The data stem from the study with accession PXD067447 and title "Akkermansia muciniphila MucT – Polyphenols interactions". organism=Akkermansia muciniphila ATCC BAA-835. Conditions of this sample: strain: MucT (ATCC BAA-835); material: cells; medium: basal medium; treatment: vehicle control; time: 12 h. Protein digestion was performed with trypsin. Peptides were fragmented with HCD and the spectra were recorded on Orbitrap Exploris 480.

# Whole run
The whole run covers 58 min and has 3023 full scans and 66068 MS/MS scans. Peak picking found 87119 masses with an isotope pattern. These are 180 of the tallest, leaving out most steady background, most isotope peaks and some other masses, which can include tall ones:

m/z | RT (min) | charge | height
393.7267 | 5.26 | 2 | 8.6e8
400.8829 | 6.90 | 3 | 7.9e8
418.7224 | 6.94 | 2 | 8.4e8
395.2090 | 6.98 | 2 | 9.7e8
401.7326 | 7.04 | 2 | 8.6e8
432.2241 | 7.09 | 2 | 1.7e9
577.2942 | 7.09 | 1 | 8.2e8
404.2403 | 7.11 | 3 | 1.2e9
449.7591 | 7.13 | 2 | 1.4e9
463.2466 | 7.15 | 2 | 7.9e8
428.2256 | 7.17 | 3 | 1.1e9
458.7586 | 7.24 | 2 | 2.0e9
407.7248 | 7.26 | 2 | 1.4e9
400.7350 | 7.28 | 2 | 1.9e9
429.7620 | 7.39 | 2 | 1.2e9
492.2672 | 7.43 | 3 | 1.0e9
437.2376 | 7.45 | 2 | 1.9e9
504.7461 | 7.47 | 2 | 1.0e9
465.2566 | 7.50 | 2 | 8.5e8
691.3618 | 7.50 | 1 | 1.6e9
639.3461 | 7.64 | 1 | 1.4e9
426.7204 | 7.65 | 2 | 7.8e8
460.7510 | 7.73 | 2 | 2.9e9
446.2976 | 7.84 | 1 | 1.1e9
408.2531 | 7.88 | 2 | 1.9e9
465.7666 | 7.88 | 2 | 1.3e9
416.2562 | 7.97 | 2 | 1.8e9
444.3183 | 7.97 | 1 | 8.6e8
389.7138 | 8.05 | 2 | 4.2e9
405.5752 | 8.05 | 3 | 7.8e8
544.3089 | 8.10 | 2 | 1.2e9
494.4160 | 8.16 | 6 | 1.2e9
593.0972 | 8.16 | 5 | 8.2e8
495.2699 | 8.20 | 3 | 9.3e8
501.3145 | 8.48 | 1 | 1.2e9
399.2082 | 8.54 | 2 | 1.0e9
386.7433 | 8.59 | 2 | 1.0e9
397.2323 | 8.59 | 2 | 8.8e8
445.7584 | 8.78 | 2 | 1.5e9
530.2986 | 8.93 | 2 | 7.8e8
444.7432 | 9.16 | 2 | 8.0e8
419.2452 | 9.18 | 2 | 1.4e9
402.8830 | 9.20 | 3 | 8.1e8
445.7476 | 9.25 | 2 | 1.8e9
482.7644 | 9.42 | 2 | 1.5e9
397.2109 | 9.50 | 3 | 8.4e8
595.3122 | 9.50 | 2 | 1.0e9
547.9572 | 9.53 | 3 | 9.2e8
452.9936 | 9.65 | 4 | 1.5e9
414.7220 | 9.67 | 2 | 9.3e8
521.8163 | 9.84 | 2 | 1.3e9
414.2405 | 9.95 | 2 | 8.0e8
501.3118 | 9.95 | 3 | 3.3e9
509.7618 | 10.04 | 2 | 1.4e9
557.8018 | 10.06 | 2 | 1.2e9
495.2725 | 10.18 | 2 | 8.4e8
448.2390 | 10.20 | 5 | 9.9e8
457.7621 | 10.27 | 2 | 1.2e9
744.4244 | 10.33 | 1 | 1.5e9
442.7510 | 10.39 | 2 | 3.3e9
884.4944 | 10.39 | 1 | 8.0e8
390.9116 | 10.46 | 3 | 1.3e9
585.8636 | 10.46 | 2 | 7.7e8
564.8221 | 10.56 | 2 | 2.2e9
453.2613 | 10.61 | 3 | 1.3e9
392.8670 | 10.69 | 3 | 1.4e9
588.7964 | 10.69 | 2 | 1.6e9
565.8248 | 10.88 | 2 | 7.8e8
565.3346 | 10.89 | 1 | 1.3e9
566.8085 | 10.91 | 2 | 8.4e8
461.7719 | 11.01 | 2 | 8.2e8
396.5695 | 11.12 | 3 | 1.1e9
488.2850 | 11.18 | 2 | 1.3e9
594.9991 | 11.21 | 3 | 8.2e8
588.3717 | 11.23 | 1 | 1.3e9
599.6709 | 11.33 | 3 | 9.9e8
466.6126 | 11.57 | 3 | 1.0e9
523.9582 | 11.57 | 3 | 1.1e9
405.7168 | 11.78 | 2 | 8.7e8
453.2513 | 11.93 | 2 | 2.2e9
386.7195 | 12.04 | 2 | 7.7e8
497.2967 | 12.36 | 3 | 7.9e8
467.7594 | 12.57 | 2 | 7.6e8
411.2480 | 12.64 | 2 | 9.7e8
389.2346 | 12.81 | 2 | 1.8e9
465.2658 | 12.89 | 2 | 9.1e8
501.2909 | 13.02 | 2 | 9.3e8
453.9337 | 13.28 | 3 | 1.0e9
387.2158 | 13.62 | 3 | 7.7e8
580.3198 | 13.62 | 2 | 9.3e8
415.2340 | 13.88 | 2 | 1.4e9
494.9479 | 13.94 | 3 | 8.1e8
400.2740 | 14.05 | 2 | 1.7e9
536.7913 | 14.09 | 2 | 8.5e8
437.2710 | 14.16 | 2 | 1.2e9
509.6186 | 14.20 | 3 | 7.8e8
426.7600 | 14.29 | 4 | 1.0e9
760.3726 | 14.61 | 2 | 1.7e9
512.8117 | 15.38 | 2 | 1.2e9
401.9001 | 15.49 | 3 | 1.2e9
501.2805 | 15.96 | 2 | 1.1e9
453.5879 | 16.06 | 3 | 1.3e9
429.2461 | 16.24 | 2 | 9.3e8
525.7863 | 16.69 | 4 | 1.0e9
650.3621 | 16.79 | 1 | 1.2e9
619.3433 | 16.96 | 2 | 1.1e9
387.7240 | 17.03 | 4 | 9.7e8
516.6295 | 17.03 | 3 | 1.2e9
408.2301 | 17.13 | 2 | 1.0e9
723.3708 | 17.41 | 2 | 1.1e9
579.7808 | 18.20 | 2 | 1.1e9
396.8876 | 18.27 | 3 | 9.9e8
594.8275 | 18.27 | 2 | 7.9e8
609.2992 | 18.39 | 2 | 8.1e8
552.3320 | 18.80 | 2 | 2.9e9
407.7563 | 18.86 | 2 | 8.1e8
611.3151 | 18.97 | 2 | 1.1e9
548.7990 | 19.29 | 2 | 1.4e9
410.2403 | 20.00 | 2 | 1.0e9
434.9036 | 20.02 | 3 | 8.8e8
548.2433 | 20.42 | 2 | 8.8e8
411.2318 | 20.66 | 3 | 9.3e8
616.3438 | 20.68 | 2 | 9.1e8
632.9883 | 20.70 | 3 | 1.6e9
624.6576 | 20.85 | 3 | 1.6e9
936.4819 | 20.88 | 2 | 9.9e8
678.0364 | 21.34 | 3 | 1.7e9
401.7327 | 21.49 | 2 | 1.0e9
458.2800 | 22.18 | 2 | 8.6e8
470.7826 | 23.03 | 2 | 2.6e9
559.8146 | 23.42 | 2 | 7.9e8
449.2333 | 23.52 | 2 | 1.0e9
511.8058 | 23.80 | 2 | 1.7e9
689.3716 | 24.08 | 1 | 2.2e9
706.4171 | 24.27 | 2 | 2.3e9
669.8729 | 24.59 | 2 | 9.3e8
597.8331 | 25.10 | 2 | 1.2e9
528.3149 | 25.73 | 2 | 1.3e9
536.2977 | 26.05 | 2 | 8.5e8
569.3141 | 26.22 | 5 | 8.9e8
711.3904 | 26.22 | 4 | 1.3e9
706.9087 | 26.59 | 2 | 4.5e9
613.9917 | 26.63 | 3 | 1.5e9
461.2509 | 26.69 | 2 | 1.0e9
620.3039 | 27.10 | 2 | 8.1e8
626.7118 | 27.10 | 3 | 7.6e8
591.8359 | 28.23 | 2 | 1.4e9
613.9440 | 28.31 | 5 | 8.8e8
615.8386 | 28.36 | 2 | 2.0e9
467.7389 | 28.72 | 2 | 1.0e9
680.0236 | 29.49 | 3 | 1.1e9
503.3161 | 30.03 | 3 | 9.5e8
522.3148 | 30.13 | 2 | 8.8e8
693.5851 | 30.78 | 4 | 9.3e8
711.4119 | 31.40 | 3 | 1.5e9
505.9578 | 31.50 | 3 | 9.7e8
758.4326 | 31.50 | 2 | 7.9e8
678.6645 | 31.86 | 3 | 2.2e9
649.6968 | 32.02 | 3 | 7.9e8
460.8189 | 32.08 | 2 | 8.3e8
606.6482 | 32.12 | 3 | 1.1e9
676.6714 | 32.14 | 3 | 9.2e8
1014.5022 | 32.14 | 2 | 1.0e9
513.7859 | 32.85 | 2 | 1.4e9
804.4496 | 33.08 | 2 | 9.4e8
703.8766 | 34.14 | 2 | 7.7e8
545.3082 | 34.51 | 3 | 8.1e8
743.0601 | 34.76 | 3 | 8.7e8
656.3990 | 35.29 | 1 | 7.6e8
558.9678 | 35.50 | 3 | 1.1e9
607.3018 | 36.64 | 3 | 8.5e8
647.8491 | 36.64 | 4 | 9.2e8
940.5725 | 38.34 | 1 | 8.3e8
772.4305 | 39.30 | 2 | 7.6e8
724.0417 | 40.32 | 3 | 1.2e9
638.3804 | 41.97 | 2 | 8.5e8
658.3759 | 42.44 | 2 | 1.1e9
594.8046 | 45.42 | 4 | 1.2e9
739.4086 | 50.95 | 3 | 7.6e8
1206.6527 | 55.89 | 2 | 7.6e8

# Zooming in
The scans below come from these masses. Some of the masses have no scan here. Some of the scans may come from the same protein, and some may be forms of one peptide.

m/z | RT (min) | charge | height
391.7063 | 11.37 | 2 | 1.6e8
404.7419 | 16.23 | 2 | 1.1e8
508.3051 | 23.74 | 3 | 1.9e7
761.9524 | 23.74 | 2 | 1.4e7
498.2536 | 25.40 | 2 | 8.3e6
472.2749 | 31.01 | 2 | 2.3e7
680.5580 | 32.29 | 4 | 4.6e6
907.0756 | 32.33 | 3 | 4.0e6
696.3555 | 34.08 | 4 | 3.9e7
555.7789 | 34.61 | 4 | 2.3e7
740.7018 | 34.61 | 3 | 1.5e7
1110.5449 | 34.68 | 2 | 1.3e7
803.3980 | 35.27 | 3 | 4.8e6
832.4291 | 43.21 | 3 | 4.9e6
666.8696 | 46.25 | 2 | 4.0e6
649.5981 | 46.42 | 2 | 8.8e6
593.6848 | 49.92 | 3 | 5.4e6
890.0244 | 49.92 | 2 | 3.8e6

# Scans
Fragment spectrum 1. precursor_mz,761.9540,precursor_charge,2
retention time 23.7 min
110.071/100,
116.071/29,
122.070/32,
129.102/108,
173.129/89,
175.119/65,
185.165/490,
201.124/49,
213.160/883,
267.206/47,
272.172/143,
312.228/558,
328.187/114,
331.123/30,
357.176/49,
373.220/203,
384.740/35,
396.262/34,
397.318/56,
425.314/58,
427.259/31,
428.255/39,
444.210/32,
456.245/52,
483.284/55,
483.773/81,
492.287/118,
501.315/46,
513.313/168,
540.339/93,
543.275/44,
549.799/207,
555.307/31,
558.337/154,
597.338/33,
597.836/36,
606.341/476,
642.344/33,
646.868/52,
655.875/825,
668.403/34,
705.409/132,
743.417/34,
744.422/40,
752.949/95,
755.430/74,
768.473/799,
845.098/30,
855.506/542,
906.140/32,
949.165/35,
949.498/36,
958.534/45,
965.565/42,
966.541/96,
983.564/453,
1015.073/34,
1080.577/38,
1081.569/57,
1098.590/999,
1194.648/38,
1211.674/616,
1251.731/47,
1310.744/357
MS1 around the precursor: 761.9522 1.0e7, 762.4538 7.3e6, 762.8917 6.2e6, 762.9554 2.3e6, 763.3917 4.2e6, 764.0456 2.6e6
Peak annotations: 175.119: y1; 272.172: y2; 373.220: y3; 501.315: y4; 558.337: y5; 768.473: y7; 384.740: y7^2+; 855.506: y8; 428.255: y8^2+; 983.564: y9; 492.287: y9^2+; 1098.590: y10; 549.799: y10^2+; 1211.674: y11; 606.341: y11^2+; 1310.744: y12; 655.875: y12^2+; 705.409: y13^2+; 213.160: b2; 312.228: b3; 425.314: b4; 540.339: b5; 668.403: b6; 755.430: b7; 965.565: b9; 1251.731: b12; 966.541: y9-NH3; 483.284: y9-H2O^2+; 483.773: y9-NH3^2+; 1080.577: y10-H2O; 1081.569: y10-NH3; 1194.648: y11-NH3; 597.338: y11-H2O^2+; 646.868: y12-H2O^2+; 185.165: a2; 397.318: a4; 752.949: precursor-H2O^2+; 328.187: internal VID; 331.123: internal DQS; 357.176: internal IDQ; 396.262: internal PIGK; 444.210: internal IDQS; 456.245: internal VIDQ; 597.836: y11-H2O^2+ isotope
Top hit: LVVIDQSPIGKTPR (almost certain)

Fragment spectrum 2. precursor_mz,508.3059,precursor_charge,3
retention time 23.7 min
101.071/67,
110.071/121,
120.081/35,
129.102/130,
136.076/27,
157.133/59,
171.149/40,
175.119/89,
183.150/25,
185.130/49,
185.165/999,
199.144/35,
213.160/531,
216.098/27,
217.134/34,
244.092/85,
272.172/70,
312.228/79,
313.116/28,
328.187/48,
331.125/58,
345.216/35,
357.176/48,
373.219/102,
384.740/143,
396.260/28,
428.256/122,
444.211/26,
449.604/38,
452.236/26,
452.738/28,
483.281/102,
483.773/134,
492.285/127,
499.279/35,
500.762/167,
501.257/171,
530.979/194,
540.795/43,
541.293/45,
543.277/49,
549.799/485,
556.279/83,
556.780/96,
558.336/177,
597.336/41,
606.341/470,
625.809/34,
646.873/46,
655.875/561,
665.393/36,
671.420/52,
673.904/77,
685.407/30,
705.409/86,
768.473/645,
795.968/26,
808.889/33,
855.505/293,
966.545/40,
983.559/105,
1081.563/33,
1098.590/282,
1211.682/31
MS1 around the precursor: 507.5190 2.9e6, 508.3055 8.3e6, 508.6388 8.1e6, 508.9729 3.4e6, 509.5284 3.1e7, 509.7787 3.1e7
The same neutral mass as scan 1, at another charge and at about the same time. Shared peaks include scan 1's y9, y9^2+, y10, y10^2+, y11, y11^2+, y12^2+ and y13^2+.
Peak annotations: 175.119: y1; 272.172: y2; 373.219: y3; 558.336: y5; 671.420: y6; 768.473: y7; 384.740: y7^2+; 855.505: y8; 428.256: y8^2+; 983.559: y9; 492.285: y9^2+; 1098.590: y10; 549.799: y10^2+; 1211.682: y11; 606.341: y11^2+; 655.875: y12^2+; 705.409: y13^2+; 213.160: b2; 312.228: b3; 966.545: y9-NH3; 483.281: y9-H2O^2+; 483.773: y9-NH3^2+; 1081.563: y10-NH3; 540.795: y10-H2O^2+; 597.336: y11-H2O^2+; 646.873: y12-H2O^2+; 185.165: a2; 171.149: internal VV-CO; 199.144: internal VV; 216.098: internal QS; 244.092: internal DQ; 313.116: internal DQS-H2O; 328.187: internal VID; 331.125: internal DQS; 357.176: internal IDQ; 396.260: internal PIGK; 444.211: internal IDQS; 101.071: immonium Q; 541.293: y10-H2O^2+ isotope
Top hit: LVVIDQSPIGKTPR (almost certain)

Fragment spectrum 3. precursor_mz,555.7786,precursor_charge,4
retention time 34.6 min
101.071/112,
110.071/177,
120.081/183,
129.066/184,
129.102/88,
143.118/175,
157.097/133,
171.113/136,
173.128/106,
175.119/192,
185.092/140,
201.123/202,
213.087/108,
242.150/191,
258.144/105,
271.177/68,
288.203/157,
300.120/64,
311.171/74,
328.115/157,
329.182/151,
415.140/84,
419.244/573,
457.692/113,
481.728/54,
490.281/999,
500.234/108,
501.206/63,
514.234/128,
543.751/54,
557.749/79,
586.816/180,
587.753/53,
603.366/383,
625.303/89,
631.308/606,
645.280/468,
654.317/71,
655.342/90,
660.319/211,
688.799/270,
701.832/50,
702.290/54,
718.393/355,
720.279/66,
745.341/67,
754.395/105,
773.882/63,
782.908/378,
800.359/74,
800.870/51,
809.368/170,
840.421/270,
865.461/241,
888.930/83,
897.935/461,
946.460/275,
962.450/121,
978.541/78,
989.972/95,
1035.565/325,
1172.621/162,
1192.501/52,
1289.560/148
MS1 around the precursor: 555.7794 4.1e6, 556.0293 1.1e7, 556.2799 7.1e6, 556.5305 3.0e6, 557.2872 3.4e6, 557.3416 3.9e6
Peak annotations: 175.119: y1; 288.203: y2; 419.244: y3; 490.281: y4; 603.366: y5; 718.393: y6; 865.461: y7; 978.541: y8; 1035.565: y9; 1172.621: y10; 586.816: y10^2+; 655.342: y11^2+; 754.395: y13^2+; 782.908: y14^2+; 840.421: y15^2+; 897.935: y16^2+; 946.460: y17^2+; 631.308: y17^3+; 989.972: y18^2+; 660.319: y18^3+; 129.066: b2; 242.150: b3; 329.182: b4; 809.368: b16^2+; 271.177: y2-NH3; 888.930: y16-H2O^2+; 311.171: b4-H2O; 800.359: b16-H2O^2+; 101.071: a2; 143.118: internal GL-CO; 157.097: internal SP-CO; 171.113: internal GL; 173.128: internal LS-CO; 185.092: internal SP; 201.123: internal LS; 213.087: internal PD; 258.144: internal GLS; 300.120: internal SPD; 328.115: internal PDD; 110.071: immonium H; 120.081: immonium F
Top hit: AGLSPDDGPTHHGLFDIAMIR (almost certain)

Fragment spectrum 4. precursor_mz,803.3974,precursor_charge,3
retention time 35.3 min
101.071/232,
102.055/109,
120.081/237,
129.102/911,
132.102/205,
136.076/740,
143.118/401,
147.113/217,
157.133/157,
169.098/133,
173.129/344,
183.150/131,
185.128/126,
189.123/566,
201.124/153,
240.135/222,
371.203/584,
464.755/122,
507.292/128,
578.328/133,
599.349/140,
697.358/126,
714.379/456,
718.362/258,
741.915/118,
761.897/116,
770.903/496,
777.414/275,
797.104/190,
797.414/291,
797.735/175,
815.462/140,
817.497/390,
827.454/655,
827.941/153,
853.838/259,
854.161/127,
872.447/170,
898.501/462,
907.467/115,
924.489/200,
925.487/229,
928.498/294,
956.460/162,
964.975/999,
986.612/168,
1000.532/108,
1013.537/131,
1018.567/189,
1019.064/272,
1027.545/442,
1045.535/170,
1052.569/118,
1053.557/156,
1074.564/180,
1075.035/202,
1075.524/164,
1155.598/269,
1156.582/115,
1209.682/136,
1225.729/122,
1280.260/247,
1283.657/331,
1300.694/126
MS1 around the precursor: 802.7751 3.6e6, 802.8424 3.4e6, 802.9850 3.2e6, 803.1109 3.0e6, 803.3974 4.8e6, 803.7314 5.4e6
Peak annotations: 132.102: y1; 189.123: y2; 599.349: b5; 714.379: b6; 898.501: b8; 1027.545: b9; 1155.598: b10; 1283.657: b11; 770.903: b13^2+; 907.467: b16^2+; 964.975: b17^2+; 120.081: b2-NH3^2+; 697.358: b6-NH3; 761.897: b13-H2O^2+; 956.460: b17-NH3^2+; 157.133: internal LA-CO; 173.129: internal VT-CO; 185.128: internal LA; 201.124: internal VT; 101.071: immonium Q; 102.055: immonium E; 136.076: immonium Y
Top hit: RVTLEDLAEQQKEIGCDYGAGI (almost certain)

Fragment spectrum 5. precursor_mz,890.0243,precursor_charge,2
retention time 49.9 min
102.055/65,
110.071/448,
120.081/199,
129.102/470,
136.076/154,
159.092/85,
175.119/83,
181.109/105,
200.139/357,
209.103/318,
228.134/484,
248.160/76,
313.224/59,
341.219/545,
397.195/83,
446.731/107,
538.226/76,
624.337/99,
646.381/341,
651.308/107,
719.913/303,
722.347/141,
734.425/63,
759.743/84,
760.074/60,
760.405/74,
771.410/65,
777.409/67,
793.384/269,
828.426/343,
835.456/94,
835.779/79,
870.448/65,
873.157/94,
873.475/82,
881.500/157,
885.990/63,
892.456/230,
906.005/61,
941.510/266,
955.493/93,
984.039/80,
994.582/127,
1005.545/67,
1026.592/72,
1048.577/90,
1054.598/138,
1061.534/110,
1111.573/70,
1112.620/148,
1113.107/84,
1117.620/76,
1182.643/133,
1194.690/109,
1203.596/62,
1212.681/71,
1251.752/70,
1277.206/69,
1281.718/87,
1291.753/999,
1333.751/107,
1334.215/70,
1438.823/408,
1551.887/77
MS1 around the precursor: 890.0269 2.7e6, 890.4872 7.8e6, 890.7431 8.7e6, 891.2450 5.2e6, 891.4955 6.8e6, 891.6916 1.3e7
Peak annotations: 175.119: y1; 734.425: y6; 881.500: y7; 994.582: y8; 1194.690: y10; 1291.753: y11; 646.381: y11^2+; 1438.823: y12; 719.913: y12^2+; 228.134: b2; 341.219: b3; 200.139: a2; 313.224: a3; 120.081: immonium F
Top hit: NLIFPSLLFNKFGLR (almost certain)
Another precursor seems to contribute: HAEEALAAVLESIKEGVKESGKVQIIGFGTFATK [z=4] - 209.103: b2; 248.160: y2; 538.226: b5; 624.337: y6; 651.308: b6; 722.347: b7; 771.410: y7; 793.384: b8; 828.426: y8; 892.456: b9; 941.510: y9; 1054.598: y10; 1281.718: y12

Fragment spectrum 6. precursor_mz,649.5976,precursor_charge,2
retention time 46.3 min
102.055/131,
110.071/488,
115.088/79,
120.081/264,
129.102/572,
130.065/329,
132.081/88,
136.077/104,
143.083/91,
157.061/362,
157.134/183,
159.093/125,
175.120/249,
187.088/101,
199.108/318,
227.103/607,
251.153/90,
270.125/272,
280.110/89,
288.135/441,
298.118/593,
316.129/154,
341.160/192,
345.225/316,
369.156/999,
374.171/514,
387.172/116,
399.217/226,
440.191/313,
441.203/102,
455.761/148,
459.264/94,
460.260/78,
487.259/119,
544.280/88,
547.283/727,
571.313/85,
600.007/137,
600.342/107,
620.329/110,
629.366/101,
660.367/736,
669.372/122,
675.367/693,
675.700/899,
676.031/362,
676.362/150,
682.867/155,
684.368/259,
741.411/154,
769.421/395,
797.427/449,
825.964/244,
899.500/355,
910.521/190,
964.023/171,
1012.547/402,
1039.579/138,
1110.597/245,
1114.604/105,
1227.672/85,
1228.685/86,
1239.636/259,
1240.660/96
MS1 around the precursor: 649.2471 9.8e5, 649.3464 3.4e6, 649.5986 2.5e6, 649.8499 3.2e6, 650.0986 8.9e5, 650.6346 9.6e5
Peak annotations: -
Top hit: unassigned
A peptide near this m/z would explain some peaks: EWAAIPEFLGLKEAELHISDAVR [z=4] - 175.120: y1; 316.129: b2; 345.225: y3; 547.283: y5; 660.367: y6; 797.427: y7; 1110.597: y10; 1239.636: y11

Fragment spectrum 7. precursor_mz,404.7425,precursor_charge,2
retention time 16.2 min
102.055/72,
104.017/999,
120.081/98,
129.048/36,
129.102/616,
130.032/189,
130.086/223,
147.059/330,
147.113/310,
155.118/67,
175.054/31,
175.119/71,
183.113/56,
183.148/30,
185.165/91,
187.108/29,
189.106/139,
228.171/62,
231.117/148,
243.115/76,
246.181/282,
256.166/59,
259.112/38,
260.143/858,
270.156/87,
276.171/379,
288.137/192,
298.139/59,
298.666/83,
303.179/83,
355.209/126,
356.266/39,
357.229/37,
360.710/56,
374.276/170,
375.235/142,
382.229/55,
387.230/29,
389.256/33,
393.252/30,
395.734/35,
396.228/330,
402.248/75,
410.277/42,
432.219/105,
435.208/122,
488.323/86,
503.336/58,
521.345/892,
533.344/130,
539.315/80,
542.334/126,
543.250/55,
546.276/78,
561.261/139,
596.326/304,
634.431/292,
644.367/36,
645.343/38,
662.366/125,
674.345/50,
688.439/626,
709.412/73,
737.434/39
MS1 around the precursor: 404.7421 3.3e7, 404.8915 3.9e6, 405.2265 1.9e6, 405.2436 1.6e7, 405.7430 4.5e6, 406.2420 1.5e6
Peak annotations: -
Top hit: no peptide assigned

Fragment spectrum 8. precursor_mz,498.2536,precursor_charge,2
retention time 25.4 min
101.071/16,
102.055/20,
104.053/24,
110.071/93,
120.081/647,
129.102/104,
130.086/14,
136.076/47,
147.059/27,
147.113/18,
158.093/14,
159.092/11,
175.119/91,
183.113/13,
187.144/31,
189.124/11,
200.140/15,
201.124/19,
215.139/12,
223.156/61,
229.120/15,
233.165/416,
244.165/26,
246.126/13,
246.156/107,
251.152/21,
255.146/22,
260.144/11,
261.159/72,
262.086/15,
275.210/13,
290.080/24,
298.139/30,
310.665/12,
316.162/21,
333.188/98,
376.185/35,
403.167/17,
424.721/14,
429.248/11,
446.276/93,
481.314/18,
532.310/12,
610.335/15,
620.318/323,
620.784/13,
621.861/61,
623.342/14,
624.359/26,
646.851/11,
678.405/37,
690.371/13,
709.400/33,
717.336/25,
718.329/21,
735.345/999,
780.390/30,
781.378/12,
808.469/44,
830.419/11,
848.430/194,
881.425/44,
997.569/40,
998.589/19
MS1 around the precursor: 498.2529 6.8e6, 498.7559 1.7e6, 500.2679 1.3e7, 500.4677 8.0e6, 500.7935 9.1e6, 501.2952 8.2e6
Peak annotations: 175.119: y1; 246.156: y2; 333.188: y3; 446.276: y4; 620.318: y5; 310.665: y5^2+; 735.345: y6; 848.430: y7; 424.721: y7^2+; 261.159: b2; 376.185: b3; 158.093: y1-NH3; 316.162: y3-NH3; 429.248: y4-NH3; 717.336: y6-H2O; 830.419: y7-H2O; 233.165: a2; 183.113: internal LS-H2O; 201.124: internal LS; 229.120: internal LD; 262.086: internal DC[+71.0371]-CO; 290.080: internal DC[+71.0371]; 403.167: internal LDC[+71.0371]; 120.081: immonium F
Top hit: FLDC[+71.0371]LSAR (highly likely)

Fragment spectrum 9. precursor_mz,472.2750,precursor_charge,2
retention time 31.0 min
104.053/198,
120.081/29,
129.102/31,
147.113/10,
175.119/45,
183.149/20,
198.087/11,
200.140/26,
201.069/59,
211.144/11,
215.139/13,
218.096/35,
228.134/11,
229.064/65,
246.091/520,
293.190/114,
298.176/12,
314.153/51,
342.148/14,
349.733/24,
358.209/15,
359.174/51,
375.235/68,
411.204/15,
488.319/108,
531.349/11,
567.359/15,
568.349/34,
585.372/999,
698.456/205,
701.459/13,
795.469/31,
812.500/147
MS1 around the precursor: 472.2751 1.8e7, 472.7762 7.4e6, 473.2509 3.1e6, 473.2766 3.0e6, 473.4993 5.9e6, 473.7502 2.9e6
Peak annotations: 175.119: y1; 375.235: y3; 488.319: y4; 585.372: y5; 293.190: y5^2+; 698.456: y6; 349.733: y6^2+; 812.500: y7; 246.091: b2; 359.174: b3; 358.209: y3-NH3; 567.359: y5-H2O; 568.349: y5-NH3; 795.469: y7-NH3; 229.064: b2-NH3; 342.148: b3-NH3; 218.096: a2; 183.149: internal LP-CO; 200.140: internal NL-CO; 211.144: internal LP; 228.134: internal NL; 298.176: internal PIS; 104.053: immonium M
Top hit: MNLPISIR (almost certain)

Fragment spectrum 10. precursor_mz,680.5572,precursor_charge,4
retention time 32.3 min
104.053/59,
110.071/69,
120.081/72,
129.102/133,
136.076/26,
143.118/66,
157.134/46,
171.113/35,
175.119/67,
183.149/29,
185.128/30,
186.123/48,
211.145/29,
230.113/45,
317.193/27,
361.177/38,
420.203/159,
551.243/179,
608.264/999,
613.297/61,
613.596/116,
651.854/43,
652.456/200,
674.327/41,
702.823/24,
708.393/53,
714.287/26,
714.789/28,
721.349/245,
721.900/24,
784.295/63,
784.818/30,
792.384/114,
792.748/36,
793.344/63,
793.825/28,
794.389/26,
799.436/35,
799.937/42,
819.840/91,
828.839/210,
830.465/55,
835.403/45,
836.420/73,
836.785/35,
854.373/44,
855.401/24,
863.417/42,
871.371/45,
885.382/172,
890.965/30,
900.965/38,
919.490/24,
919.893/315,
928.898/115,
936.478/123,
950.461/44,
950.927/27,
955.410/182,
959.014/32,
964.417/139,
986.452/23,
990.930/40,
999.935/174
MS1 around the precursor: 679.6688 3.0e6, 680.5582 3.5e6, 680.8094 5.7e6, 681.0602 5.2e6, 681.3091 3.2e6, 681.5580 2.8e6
Peak annotations: 175.119: y1; 317.193: y3; 420.203: y4; 551.243: y5; 608.264: y6; 721.349: y7; 361.177: y7^2+; 792.384: y8; 863.417: y9; 950.461: y10; 784.295: b7; 714.287: b14^2+; 828.839: b17^2+; 885.382: b18^2+; 928.898: b19^2+; 964.417: b20^2+; 999.935: b21^2+; 819.840: b17-H2O^2+; 919.893: b19-H2O^2+; 955.410: b20-H2O^2+; 990.930: b21-H2O^2+; 143.118: internal LG-CO; 157.134: internal AL-CO; 171.113: internal LG; 185.128: internal AL; 230.113: internal AGT; 104.053: immonium M; 110.071: immonium H; 136.076: immonium Y; 714.789: b14^2+ isotope
Top hit: MSESPHDSYGAGHAGTALSAALGMCAAR (highly likely)

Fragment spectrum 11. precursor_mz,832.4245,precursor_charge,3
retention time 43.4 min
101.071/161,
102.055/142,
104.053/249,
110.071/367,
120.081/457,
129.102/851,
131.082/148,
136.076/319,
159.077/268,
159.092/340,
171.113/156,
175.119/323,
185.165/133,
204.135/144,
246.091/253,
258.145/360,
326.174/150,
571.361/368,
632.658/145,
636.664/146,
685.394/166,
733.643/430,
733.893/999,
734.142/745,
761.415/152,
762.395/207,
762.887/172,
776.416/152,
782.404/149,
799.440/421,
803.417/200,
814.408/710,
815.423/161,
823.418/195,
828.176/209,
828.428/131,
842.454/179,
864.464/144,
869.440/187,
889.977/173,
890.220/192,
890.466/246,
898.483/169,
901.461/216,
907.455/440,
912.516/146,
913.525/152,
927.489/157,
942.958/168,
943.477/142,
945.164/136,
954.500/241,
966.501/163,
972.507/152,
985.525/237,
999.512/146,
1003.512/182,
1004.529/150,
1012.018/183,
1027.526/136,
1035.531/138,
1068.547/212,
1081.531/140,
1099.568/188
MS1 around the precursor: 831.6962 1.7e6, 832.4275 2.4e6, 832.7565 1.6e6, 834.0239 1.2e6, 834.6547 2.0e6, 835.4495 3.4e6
Peak annotations: 175.119: y1; 761.415: y7; 898.483: y8; 1027.526: y9; 814.408: y14^2+; 907.455: y15^2+; 942.958: y16^2+; 999.512: y17^2+; 1099.568: y19^2+; 171.113: a2; 326.174: internal PVE; 101.071: immonium Q; 102.055: immonium E; 110.071: immonium H; 120.081: immonium F; 159.092: immonium W
Top hit: TPVEAIAWPDQFIEHGSESILR (highly likely)

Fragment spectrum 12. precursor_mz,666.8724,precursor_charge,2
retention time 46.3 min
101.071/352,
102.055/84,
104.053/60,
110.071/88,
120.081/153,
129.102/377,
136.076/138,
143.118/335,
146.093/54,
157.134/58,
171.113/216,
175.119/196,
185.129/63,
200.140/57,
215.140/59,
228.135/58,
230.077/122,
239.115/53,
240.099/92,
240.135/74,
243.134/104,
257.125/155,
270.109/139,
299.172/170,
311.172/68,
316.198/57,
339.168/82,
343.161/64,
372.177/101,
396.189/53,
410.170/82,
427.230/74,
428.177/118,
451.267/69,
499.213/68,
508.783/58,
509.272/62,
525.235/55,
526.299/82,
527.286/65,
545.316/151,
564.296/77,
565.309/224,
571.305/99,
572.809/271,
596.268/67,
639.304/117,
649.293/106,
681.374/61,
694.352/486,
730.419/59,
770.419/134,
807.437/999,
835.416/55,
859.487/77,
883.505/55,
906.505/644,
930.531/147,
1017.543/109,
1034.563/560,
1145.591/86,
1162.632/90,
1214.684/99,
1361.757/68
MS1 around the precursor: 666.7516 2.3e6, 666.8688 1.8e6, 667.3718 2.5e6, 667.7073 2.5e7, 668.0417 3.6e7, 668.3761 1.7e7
Peak annotations: 175.119: y1; 451.267: y3; 565.309: y4; 694.352: y5; 807.437: y6; 906.505: y7; 1034.563: y8; 1162.632: y9; 171.113: b2; 299.172: b3; 427.230: b4; 526.299: b5; 339.168: y5-NH3^2+; 1017.543: y8-NH3; 508.783: y8-H2O^2+; 1145.591: y9-NH3; 572.809: y9-H2O^2+; 509.272: b5-NH3; 143.118: a2; 200.140: internal QV-CO; 215.140: internal IE-CO; 228.135: internal QV; 243.134: internal IE; 257.125: internal QQ; 101.071: immonium Q; 102.055: immonium E; 136.076: immonium Y
Top hit: GLQQVIENYLR (highly likely)
Another precursor seems to contribute: DGGLAILFGNLAEEGAVVKK [z=3] - 230.077: b3; 343.161: b4; 527.286: b6; 859.487: y8; 930.531: y9

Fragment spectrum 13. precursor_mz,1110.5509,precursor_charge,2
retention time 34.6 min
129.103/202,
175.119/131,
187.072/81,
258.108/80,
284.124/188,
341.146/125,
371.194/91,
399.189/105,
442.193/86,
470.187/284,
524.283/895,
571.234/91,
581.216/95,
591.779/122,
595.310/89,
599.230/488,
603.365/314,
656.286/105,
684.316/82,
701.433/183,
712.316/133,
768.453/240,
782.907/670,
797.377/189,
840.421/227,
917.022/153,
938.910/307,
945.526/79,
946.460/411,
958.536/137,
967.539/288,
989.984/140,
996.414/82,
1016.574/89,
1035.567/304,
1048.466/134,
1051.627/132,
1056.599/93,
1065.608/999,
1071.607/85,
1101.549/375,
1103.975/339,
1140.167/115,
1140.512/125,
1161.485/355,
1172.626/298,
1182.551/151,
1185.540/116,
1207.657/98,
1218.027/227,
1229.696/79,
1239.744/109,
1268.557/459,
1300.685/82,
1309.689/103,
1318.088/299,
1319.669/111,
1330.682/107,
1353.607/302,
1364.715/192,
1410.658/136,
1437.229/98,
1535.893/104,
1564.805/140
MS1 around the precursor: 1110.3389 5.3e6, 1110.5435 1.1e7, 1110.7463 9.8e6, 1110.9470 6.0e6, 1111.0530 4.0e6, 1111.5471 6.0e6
The same neutral mass as scan 3, at another charge and at about the same time. The peaks in common include scan 3's y1, y5, y9, y10, y14^2+, y15^2+, y17^2+ and y18^2+.
Peak annotations: 175.119: y1; 603.365: y5; 1035.567: y9; 1172.626: y10; 1309.689: y11; 1564.805: y14; 782.907: y14^2+; 840.421: y15^2+; 946.460: y17^2+; 989.984: y18^2+; 656.286: b7; 1048.466: b11; 1185.540: b12; 1101.549: precursor-H2O^2+
Top hit: AGLSPDDGPTHHGLFDIAMIR (highly likely)

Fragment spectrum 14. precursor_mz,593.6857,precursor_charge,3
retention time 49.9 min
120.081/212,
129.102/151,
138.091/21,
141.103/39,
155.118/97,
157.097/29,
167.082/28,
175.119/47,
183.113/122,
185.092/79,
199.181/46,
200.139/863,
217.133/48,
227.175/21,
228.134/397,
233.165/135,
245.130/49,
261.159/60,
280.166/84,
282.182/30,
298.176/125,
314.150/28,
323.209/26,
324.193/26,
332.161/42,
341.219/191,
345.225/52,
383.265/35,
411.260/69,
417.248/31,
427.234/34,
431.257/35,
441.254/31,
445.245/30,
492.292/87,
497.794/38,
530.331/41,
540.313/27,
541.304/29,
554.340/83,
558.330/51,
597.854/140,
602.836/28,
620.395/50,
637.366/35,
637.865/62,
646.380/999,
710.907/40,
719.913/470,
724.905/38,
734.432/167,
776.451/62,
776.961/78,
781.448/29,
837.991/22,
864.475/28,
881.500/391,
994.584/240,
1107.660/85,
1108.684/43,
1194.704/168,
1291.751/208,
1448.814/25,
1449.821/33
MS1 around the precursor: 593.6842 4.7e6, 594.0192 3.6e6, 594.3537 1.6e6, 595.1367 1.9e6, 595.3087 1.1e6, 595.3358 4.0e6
Same neutral mass as scan 5, at another charge and at about the same time. Recurring here: scan 5's y1, y6, y7, y8, y10, y11, y11^2+ and y12^2+.
Peak annotations: 175.119: y1; 345.225: y3; 492.292: y4; 620.395: y5; 734.432: y6; 881.500: y7; 441.254: y7^2+; 994.584: y8; 497.794: y8^2+; 1107.660: y9; 554.340: y9^2+; 1194.704: y10; 597.854: y10^2+; 1291.751: y11; 646.380: y11^2+; 719.913: y12^2+; 776.451: y13^2+; 228.134: b2; 341.219: b3; 864.475: y7-NH3; 637.865: y11-NH3^2+; 710.907: y12-H2O^2+; 323.209: b3-H2O; 324.193: b3-NH3; 200.139: a2; 157.097: internal PS-CO; 167.082: internal PS-H2O; 185.092: internal PS; 199.181: internal LI-CO; 217.133: internal FP-CO; 227.175: internal LI; 233.165: internal IF-CO; 245.130: internal FP; 261.159: internal IF; 280.166: internal PSL-H2O; 298.176: internal PSL; 314.150: internal FPS-H2O; 332.161: internal FPS; 411.260: internal PSLL; 445.245: internal IFPS; 558.330: internal PSLLF; 120.081: immonium F
Top hit: NLIFPSLLFNKFGLR (almost certain)

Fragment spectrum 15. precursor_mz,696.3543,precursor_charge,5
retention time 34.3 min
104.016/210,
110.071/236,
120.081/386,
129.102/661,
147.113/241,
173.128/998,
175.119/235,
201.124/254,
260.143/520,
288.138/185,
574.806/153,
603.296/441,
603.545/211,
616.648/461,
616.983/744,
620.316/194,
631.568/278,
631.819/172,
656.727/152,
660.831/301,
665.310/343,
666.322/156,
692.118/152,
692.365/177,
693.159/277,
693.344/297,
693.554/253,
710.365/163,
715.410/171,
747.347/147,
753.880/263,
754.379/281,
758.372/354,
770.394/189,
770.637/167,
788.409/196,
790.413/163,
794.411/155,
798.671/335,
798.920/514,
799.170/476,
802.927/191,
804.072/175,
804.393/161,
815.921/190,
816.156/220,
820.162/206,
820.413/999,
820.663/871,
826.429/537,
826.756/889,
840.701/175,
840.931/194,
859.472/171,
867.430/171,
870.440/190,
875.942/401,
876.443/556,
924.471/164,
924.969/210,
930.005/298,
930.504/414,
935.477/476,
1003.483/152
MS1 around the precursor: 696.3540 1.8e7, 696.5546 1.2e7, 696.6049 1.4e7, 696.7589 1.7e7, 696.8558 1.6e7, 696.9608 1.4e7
Peak annotations: -
Top hit: unknown

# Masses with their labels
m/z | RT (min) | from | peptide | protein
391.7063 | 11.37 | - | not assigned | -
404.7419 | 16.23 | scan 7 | not assigned | -
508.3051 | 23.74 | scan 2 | LVVIDQSPIGKTPR | UvrABC system protein A (B2UL01)
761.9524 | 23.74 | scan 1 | LVVIDQSPIGKTPR | UvrABC system protein A (B2UL01)
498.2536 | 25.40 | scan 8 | FLDC[+71.0371]LSAR | UvrABC system protein A (B2UL01)
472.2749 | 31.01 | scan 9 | MNLPISIR | UvrABC system protein A (B2UL01)
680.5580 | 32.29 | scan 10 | MSESPHDSYGAGHAGTALSAALGMCAAR | dxs
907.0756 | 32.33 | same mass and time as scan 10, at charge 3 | MSESPHDSYGAGHAGTALSAALGMCAAR | dxs
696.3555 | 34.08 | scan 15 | not assigned | -
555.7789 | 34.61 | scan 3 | AGLSPDDGPTHHGLFDIAMIR | dxs
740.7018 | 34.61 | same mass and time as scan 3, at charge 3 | AGLSPDDGPTHHGLFDIAMIR | dxs
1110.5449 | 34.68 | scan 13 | AGLSPDDGPTHHGLFDIAMIR | dxs
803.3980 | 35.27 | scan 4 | RVTLEDLAEQQKEIGCDYGAGI | Transcriptional regulator, BadM/Rrf2 family (B2UP51)
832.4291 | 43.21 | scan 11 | TPVEAIAWPDQFIEHGSESILR | dxs
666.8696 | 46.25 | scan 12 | GLQQVIENYLR | Transcriptional regulator, BadM/Rrf2 family (B2UP51)
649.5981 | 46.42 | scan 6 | not assigned | -
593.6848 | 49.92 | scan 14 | NLIFPSLLFNKFGLR | dxs
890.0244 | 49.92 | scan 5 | NLIFPSLLFNKFGLR | dxs

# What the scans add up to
- Scans 1, 2, 8 and 9: 3 peptides of UvrABC system protein A (Amuc_1452, B2UL01). These scans cover residues 1-8, 54-61 and 572-585 of its 833 residues.
- Scans 3, 5, 10, 11, 13 and 14: 4 peptides of 1-deoxy-D-xylulose-5-phosphate synthase (dxs, B2UMV1). These scans cover residues 111-138, 238-252, 422-442 and 587-608 of its 628 residues.
- Scans 4 and 12: 2 peptides of Transcriptional regulator, BadM/Rrf2 family (Amuc_2012, B2UP51). These scans cover residues 115-147 of its 147 residues.